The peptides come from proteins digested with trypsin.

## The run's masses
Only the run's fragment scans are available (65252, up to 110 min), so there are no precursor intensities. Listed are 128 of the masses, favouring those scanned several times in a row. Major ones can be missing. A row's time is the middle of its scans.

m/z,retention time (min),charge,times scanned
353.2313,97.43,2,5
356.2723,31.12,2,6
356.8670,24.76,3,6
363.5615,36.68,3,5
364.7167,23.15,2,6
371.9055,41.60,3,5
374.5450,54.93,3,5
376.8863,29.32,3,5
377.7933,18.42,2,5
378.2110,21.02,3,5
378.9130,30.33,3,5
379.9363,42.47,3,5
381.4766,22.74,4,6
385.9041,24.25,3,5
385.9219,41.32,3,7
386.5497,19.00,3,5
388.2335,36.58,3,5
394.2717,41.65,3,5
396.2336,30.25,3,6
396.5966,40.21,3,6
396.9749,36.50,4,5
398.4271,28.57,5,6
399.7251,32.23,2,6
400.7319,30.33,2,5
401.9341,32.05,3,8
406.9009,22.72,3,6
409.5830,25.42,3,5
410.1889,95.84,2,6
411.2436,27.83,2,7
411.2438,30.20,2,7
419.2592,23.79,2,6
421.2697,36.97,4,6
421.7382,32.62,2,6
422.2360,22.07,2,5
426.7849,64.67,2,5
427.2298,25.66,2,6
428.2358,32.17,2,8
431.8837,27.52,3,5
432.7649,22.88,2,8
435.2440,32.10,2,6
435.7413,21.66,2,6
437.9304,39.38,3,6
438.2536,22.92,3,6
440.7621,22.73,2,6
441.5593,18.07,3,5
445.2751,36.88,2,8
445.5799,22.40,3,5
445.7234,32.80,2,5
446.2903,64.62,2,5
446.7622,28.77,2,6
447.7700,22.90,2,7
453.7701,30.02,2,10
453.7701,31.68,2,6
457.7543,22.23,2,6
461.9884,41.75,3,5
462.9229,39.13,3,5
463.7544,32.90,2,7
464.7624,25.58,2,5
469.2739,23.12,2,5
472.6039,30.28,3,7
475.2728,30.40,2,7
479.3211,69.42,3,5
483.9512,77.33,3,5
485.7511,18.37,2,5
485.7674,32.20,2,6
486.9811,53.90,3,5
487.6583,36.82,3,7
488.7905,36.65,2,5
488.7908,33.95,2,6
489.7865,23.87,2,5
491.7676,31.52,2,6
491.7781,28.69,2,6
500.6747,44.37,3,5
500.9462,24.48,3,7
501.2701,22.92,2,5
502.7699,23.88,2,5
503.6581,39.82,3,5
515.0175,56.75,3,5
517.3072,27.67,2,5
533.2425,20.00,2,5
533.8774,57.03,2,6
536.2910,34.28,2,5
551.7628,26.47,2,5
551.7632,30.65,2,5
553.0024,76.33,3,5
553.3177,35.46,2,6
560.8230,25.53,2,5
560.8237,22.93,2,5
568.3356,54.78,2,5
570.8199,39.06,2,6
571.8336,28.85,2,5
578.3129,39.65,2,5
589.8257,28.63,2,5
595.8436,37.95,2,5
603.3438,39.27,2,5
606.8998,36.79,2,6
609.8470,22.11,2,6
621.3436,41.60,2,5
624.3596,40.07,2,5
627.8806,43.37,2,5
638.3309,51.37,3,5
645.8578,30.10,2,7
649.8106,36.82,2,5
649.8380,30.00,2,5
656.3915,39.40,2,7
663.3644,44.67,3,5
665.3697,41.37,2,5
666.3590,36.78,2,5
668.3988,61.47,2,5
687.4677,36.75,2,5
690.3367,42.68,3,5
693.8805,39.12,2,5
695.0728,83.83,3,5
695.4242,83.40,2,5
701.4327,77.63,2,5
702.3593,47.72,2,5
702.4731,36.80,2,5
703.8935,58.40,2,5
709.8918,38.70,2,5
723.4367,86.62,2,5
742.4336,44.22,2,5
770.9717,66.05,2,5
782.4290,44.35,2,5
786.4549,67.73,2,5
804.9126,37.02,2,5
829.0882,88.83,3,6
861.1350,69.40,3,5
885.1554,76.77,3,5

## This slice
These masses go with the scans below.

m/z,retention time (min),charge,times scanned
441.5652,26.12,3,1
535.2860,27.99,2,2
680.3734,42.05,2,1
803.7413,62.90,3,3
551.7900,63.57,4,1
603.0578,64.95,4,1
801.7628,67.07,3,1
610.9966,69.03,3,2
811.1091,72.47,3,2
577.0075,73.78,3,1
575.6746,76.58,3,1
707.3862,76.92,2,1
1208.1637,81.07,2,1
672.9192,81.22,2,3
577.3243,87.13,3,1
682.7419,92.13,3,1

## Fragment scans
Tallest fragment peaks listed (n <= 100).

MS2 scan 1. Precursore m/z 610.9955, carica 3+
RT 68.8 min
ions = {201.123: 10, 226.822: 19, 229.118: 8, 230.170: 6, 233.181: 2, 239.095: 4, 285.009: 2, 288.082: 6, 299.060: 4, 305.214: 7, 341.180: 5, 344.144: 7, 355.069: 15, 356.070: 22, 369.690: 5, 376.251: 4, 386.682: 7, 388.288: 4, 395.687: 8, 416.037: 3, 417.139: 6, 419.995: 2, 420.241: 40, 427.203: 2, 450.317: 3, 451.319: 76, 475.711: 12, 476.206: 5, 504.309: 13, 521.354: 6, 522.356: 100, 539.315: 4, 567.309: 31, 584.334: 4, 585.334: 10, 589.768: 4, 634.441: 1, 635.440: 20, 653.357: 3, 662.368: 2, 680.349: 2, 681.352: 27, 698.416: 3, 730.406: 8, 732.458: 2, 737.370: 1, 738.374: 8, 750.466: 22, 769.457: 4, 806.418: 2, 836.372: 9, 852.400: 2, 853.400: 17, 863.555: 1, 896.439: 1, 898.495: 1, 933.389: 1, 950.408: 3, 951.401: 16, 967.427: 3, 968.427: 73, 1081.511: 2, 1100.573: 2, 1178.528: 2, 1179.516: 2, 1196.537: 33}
Leading candidate: [TMTpro]-DFNGDDLDLAK[TMTpro] - high
Assignments: y1 451.319; y2 522.356; y3 635.440; y4 750.466; y5 863.555; b1 420.241; b2 567.309; b3 681.352; b4 738.374; b5 853.400; b6 968.427; b7 1081.511; b8 1196.537; y4-18 732.458; b5-17 836.372; b6-18 950.408; b6-17 951.401; b8-18 1178.528; b8-17 1179.516; a2 539.315; a3 653.357; int DL-28 201.123; int DL 229.118; int GDD 288.082; int DDL 344.144; cleaved tag 305.214

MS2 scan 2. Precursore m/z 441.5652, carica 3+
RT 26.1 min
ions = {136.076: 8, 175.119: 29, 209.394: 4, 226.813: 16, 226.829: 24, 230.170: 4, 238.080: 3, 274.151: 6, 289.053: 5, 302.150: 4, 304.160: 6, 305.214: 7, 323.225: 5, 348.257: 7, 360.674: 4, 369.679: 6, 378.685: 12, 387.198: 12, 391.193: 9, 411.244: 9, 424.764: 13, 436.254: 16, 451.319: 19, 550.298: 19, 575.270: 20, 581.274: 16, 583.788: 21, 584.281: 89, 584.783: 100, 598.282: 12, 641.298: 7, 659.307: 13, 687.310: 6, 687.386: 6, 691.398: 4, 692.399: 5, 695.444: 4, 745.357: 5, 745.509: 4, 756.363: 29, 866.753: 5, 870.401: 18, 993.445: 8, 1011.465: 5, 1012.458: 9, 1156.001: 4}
Leading candidate: [TMTpro]-MNPERSER - fairly high
Assignments: y1 175.119; y2 304.160; y3 391.193; y4^2+ 274.151; y6^2+ 387.198; b1 436.254; b2 550.298; y5-17 659.307; y6-17 756.363; y6-17^2+ 378.685; y7-17 870.401; cleaved tag 305.214

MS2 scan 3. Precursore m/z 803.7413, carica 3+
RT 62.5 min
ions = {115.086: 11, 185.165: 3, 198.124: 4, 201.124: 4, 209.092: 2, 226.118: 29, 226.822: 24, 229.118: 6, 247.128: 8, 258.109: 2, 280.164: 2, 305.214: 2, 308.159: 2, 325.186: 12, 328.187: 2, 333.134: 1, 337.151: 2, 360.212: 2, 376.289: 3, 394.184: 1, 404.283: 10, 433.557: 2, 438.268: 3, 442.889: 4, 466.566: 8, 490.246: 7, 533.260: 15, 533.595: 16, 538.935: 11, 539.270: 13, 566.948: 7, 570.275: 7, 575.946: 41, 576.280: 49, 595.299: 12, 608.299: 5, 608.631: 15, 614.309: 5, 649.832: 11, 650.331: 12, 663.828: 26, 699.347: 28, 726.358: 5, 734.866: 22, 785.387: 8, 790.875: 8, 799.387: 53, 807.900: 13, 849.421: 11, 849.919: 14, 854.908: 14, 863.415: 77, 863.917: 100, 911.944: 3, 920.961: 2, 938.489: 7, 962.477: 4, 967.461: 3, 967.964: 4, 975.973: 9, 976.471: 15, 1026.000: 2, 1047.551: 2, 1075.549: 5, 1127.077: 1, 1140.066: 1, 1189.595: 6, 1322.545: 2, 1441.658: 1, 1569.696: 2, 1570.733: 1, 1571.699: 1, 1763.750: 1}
Leading candidate: [TMTpro]-VYAGNEHNHAAQ[Deamidated]QPQVLDI - fairly high
Assignments: y2 247.128; y3 360.212; b1 404.283; b6 938.489; b7 1075.549; b8 1189.595; b8^2+ 595.299; b9^2+ 663.828; b10^2+ 699.347; b11^2+ 734.866; b12^2+ 799.387; b13^2+ 863.415; b14^2+ 911.944; b15^2+ 975.973; y2-18 229.118; b11-17^2+ 726.358; b12-17^2+ 790.875; b13-17^2+ 854.908; b15-17^2+ 967.461; a1 376.289; a7 1047.551; int PQV 325.186; int VLD 328.187; int NHAA 394.184; int PQVL 438.268; cleaved tag 305.214; b13^2+ iso1 863.917; b15-17^2+ iso1 967.964; b15^2+ iso1 976.471

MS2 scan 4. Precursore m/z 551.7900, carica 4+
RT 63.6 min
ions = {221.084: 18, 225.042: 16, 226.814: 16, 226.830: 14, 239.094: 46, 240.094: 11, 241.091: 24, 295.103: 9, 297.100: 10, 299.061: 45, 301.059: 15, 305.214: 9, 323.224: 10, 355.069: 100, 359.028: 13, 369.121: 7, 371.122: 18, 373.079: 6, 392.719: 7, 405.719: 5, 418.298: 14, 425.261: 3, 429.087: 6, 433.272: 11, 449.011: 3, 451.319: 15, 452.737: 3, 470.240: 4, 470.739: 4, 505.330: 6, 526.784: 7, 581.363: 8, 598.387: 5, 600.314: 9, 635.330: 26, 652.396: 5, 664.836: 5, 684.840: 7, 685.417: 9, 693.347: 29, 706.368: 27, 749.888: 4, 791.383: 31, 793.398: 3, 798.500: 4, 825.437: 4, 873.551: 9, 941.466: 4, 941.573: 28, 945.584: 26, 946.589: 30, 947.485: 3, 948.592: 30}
Leading candidate: [TMTpro]-QSDALGEFIENDHLRR - high
Assignments: y4 581.363; y6^2+ 405.719; y7^2+ 470.240; y8^2+ 526.784; y9^2+ 600.314; y10^2+ 664.836; y11^2+ 693.347; y12^2+ 749.888; b1 433.272; b3 635.330; b4 706.368; y6-17 793.398; y11-17^2+ 684.840; cleaved tag 305.214; y7^2+ iso1 470.739

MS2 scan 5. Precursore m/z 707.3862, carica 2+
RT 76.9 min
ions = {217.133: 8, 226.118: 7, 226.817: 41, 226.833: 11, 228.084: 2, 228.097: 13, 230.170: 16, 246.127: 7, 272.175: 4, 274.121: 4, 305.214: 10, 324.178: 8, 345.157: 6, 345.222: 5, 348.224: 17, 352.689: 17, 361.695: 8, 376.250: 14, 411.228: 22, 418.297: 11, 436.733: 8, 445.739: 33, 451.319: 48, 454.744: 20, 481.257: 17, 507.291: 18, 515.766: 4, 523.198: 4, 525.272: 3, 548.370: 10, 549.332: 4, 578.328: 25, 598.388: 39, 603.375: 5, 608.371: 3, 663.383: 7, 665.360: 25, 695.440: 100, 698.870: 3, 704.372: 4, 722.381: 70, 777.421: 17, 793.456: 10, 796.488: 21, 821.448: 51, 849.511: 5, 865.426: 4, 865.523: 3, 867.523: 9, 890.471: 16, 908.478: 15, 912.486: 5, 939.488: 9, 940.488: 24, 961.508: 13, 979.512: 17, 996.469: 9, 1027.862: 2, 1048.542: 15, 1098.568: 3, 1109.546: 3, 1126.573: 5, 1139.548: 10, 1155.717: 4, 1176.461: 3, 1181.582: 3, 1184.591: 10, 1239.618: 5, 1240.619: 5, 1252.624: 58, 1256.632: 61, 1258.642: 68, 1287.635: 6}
Leading candidate: [TMTpro]-LMNNYWIR - fairly high
Assignments: y6 865.426; y7 996.469; b1 418.297; b2 549.332; b3 663.383; b4 777.421; b5 940.488; b6 1126.573; b6-17 1109.546; a5 912.486; a6 1098.568; prec-17^2+ 698.870; cleaved tag 305.214

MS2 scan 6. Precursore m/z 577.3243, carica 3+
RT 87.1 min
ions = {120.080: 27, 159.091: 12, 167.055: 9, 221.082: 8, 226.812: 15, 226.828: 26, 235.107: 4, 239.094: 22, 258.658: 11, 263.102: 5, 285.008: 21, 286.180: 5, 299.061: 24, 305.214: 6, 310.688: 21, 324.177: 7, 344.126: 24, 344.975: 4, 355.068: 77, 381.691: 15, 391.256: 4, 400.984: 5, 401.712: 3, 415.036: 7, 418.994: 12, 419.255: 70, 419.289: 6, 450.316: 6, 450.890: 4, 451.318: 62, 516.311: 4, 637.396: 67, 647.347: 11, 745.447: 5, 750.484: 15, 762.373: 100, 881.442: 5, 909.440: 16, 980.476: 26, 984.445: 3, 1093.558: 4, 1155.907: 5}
Leading candidate: [TMTpro]-NPMDFALWK[TMTpro] - high
Assignments: y1 451.318; y2 637.396; y3 750.484; b1 419.255; b2 516.311; b3 647.347; b4 762.373; b5 909.440; b6 980.476; b7 1093.558; y2-17^2+ 310.688; a1 391.256; a5 881.442; int DF-28 235.107; int DF 263.102; int PMD 344.126; immonium F 120.080; immonium W 159.091; cleaved tag 305.214

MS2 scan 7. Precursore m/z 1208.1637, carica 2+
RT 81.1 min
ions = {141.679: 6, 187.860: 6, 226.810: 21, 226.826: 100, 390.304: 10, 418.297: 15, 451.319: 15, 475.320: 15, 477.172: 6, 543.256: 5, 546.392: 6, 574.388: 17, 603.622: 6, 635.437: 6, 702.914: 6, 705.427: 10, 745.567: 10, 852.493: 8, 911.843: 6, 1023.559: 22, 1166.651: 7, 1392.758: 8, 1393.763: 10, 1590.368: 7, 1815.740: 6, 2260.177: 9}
Leading candidate: [TMTpro]-IGVMFGNPETTTGGNALK[TMTpro] - high
Assignments: y1 451.319; y3 635.437; y9 1166.651; y11 1392.758; b1 418.297; b2 475.320; b3 574.388; b4 705.427; b5 852.493; b7 1023.559; a1 390.304; a3 546.392; y11 iso1 1393.763

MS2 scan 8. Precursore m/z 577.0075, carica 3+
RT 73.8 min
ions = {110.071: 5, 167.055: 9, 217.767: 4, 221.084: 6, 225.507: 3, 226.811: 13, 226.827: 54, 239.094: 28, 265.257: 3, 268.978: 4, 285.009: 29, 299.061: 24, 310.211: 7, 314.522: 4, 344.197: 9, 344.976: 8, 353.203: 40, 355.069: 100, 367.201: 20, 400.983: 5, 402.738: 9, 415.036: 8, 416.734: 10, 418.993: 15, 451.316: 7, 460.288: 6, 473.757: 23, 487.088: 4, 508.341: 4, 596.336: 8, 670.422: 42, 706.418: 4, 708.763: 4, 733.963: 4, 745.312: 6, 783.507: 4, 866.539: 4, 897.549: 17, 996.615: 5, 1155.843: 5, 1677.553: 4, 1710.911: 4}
Leading candidate: [TMTpro]-W[Trp->Kynurenin]THVNIPLVVSR - fairly high
Assignments: y4 460.288; y6 670.422; y7 783.507; y8 897.549; y9 996.615; b2 596.336; b3^2+ 367.201; b4^2+ 416.734; b5^2+ 473.757; int PLV 310.211; immonium H 110.071

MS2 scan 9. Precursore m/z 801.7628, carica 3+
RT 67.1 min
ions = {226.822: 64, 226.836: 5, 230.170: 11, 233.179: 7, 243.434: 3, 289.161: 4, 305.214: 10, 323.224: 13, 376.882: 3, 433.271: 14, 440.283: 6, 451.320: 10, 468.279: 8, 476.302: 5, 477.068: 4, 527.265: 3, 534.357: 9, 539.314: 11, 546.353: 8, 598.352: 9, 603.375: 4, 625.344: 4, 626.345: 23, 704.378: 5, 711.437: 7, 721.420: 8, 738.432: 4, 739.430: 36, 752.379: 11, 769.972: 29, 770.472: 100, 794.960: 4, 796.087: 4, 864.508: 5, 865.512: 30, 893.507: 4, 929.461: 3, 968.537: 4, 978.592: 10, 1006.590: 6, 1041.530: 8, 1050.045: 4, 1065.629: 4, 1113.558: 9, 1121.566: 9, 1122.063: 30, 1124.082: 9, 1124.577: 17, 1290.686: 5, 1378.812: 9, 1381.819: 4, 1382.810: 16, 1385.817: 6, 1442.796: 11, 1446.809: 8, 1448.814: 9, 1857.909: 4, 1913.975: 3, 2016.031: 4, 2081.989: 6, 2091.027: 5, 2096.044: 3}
Leading candidate: unassigned
Part of the spectrum fits: [TMTpro]-YASLPGIM[Oxidation]K[TMTpro]/2 at m/z 802.47, with y1 451.320; b2 539.314; y2 598.352; b3 626.345; y3 711.437; b4 739.430; y5 865.512; b6 893.507; y6 978.592; b7 1006.590; y7 1065.629

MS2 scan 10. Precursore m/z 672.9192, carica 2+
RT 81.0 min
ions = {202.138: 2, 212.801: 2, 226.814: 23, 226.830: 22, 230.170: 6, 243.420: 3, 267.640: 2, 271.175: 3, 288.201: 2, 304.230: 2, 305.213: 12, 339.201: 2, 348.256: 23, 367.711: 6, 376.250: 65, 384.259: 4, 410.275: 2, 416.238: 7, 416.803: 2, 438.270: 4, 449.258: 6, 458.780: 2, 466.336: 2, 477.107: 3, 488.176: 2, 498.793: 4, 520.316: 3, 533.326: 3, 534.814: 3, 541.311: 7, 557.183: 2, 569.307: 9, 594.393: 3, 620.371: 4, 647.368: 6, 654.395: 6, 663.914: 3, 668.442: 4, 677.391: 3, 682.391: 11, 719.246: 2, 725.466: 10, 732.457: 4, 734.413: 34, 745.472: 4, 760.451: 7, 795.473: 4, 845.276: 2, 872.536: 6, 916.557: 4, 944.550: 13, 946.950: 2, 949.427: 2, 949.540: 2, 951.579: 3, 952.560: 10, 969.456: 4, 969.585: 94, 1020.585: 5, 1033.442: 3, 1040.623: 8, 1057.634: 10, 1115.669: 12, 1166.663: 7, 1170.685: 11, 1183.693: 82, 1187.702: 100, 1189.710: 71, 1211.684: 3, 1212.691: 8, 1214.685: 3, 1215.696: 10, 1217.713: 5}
Leading candidate: [TMTpro]-APFGGPLLIR - high
Assignments: y2 288.201; y6 668.442; y7 725.466; y8 872.536; y9 969.585; b1 376.250; b3 620.371; b4 677.391; b5 734.413; b7 944.550; b8 1057.634; y2-17 271.175; y3-17 384.259; y5-17 594.393; y9-17 952.560; a1 348.256; a7 916.557; prec-18^2+ 663.914; int PFGGPL 569.307; cleaved tag 305.213

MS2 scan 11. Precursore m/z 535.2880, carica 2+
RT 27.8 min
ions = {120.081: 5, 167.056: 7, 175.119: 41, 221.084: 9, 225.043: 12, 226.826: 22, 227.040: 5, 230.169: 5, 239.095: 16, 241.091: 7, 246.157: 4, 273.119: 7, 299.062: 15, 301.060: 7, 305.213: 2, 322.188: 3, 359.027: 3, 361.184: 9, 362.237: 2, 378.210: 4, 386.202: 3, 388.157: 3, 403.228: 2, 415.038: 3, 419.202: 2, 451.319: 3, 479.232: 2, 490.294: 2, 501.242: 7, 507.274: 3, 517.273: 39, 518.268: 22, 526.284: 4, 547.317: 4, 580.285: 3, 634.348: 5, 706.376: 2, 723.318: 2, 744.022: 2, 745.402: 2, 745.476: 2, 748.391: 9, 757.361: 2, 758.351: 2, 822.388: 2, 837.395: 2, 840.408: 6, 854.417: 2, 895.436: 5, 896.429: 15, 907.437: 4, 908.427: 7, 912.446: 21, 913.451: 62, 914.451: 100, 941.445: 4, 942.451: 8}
Leading candidate: [TMTpro]-GQGSNFR - fairly high
Assignments: y1 175.119; y2 322.188; y5 580.285; b1 362.237; b2 490.294; b3 547.317; b4 634.348; b5 748.391; y3-17 419.202; prec-18^2+ 526.284; immonium F 120.081; cleaved tag 305.213

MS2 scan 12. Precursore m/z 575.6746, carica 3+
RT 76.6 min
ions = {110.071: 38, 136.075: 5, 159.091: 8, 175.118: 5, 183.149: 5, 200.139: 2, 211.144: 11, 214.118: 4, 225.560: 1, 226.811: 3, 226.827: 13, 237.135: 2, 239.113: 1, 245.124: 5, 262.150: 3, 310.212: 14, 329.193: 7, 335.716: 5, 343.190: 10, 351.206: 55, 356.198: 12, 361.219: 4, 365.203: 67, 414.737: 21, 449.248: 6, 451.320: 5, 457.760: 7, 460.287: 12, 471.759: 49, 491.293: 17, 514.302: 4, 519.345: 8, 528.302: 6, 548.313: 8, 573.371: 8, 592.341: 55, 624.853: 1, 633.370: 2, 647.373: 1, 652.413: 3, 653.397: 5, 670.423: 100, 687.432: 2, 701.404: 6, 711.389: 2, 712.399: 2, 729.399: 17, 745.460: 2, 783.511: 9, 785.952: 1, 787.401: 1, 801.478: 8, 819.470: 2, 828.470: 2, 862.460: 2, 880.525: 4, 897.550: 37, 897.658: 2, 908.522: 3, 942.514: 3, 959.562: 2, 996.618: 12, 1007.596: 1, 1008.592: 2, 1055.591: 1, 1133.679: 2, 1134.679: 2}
Compared with scan 8, the neutral mass is about 4.00 Da lighter. Recurring here: scan 8's y4, y6, y7, y8 and y9. Moved by the same mass, divided by the ion's charge: that scan's b2 to 592.341, b3^2+ to 365.203, b4^2+ to 414.737, b5^2+ to 471.759.
Leading candidate: [TMTpro]-WTHVNIPLVVSR - high
Assignments: y1 175.118; y2 262.150; y3 361.219; y4 460.287; y5 573.371; y6 670.423; y6^2+ 335.716; y7 783.511; y8 897.550; y9 996.618; y10 1133.679; b1 491.293; b2 592.341; b3 729.399; b3^2+ 365.203; b4 828.470; b4^2+ 414.737; b5 942.514; b5^2+ 471.759; b6 1055.591; b6^2+ 528.302; b8^2+ 633.370; y2-17 245.124; y6-18 652.413; y6-17 653.397; y8-17 880.525; b3-18 711.389; b3-18^2+ 356.198; b8-17^2+ 624.853; a3 701.404; int IP-28 183.149; int IP 211.144; int VN 214.118; int HV 237.135; int TH 239.113; int PLV 310.212; immonium H 110.071; immonium W 159.091; y10 iso1 1134.679

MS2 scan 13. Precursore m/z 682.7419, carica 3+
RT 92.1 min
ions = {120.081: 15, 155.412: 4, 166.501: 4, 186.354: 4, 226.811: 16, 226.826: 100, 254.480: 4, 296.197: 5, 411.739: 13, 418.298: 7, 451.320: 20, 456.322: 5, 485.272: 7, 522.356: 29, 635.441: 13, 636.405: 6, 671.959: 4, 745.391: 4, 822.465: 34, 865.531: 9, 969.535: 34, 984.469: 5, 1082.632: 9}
Leading candidate: [TMTpro]-LFAEGFLVTEIAK[TMTpro] - high
Assignments: y1 451.320; y2 522.356; y3 635.441; y5 865.531; b1 418.298; b3 636.405; b5 822.465; b6 969.535; immonium F 120.081

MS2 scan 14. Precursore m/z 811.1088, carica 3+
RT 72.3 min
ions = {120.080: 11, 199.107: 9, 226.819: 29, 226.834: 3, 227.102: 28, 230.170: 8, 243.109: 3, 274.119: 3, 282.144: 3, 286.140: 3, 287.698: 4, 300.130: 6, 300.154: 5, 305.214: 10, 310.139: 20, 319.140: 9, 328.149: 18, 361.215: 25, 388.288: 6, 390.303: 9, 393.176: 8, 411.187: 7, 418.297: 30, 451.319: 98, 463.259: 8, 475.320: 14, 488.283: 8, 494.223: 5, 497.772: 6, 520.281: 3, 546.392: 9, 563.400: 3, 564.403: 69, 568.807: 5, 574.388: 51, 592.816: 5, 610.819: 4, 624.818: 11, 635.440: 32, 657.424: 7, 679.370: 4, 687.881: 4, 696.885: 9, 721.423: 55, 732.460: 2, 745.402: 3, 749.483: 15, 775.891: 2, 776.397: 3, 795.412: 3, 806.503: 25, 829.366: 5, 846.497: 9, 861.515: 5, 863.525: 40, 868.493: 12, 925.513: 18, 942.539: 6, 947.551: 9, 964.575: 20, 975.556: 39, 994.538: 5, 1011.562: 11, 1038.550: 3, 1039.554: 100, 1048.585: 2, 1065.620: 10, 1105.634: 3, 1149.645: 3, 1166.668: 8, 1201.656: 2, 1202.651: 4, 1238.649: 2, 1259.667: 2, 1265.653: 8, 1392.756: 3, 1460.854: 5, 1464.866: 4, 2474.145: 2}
Against scan 7, this peptide measures about 15.99 Da heavier. Recurring here: that scan's b1, b2, b3, y1, y3, y9 and y11. Moved by the same mass: that scan's b4 to 721.423, b5 to 868.493, b7 to 1039.554.
Leading candidate: [TMTpro]-IGVM[Oxidation]FGNPETTTGGNALK[TMTpro] - high
Assignments: y1 451.319; y2 564.403; y3 635.440; y4 749.483; y5 806.503; y6 863.525; y7 964.575; y8 1065.620; y9 1166.668; y11 1392.756; y11^2+ 696.885; b1 418.297; b2 475.320; b3 574.388; b4 721.423; b5 868.493; b6 925.513; b7 1039.554; b9 1265.653; y4-17 732.460; y6-17 846.497; y7-17 947.551; y8-17 1048.585; y9-17 1149.645; y11-18^2+ 687.881; b4-64 657.424; b6-64 861.515; b7-64 975.556; b9-64 1201.656; a1 390.303; a3 546.392; a7 1011.562; int PE-28 199.107; int PE 227.102; int GNA 243.109; int GGNA 300.130; int PET-18 310.139; int FGN 319.140; int PET 328.149; immonium F 120.080; cleaved tag 305.214

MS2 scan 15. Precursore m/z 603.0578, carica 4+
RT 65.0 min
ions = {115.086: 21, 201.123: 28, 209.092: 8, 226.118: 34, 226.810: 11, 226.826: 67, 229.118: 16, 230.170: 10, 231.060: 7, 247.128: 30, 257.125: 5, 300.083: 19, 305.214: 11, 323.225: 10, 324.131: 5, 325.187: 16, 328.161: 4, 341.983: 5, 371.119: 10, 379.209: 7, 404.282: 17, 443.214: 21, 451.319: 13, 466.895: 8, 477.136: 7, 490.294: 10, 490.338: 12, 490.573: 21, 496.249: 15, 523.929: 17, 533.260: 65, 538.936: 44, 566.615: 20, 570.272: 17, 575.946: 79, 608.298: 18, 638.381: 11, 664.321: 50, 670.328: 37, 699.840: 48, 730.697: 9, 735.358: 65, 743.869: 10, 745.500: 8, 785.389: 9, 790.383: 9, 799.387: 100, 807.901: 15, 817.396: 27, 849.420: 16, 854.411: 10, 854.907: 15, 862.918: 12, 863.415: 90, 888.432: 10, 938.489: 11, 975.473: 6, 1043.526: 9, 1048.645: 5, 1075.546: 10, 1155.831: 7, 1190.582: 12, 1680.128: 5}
Same neutral mass as scan 3, at another charge, but 2 min later. A modification may sit on another residue here, which would move the fragments between the two sites. Shared peaks include scan 3's b1, b6, b7, b12^2+, b13^2+ and y2.
Leading candidate: [TMTpro]-VYAGNEHN[Deamidated]HAAQQPQVLDI - fairly high
Assignments: y2 247.128; b1 404.282; b3 638.381; b6 938.489; b7 1075.546; b8 1190.582; b9^2+ 664.321; b9^3+ 443.214; b10^2+ 699.840; b10^3+ 466.895; b11^2+ 735.358; b11^3+ 490.573; b12^2+ 799.387; b12^3+ 533.260; b13^2+ 863.415; b13^3+ 575.946; b14^3+ 608.298; y2-18 229.118; b12-18^2+ 790.383; b13-18^2+ 854.411; b13-17^2+ 854.907; int QP 226.118; int QQ 257.125; int N[Deamidated]HA 324.131; int PQV 325.187; int AQQ 328.161; cleaved tag 305.214

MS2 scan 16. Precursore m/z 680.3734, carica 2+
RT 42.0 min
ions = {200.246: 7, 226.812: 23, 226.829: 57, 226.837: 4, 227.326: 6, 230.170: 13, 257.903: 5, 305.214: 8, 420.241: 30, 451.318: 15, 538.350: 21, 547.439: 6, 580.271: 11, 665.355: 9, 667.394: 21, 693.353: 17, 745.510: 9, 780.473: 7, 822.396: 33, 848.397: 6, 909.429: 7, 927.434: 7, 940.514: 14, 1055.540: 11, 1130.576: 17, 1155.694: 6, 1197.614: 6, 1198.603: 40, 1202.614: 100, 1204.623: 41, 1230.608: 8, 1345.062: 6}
Leading candidate: unknown

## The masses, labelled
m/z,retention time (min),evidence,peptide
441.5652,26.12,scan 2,[TMTpro]-MNPERSER
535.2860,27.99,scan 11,[TMTpro]-GQGSNFR
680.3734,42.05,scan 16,unknown
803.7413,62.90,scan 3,[TMTpro]-VYAGNEHNHAAQ[Deamidated]QPQVLDI
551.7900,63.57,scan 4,[TMTpro]-QSDALGEFIENDHLRR
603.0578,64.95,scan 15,[TMTpro]-VYAGNEHN[Deamidated]HAAQQPQVLDI
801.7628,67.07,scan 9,unknown
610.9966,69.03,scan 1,[TMTpro]-DFNGDDLDLAK[TMTpro]
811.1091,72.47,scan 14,[TMTpro]-IGVM[Oxidation]FGNPETTTGGNALK[TMTpro]
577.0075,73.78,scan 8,[TMTpro]-W[Trp->Kynurenin]THVNIPLVVSR
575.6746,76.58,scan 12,[TMTpro]-WTHVNIPLVVSR
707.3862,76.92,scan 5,[TMTpro]-LMNNYWIR
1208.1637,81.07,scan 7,[TMTpro]-IGVMFGNPETTTGGNALK[TMTpro]
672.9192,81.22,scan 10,[TMTpro]-APFGGPLLIR
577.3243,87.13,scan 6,[TMTpro]-NPMDFALWK[TMTpro]
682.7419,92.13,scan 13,[TMTpro]-LFAEGFLVTEIAK[TMTpro]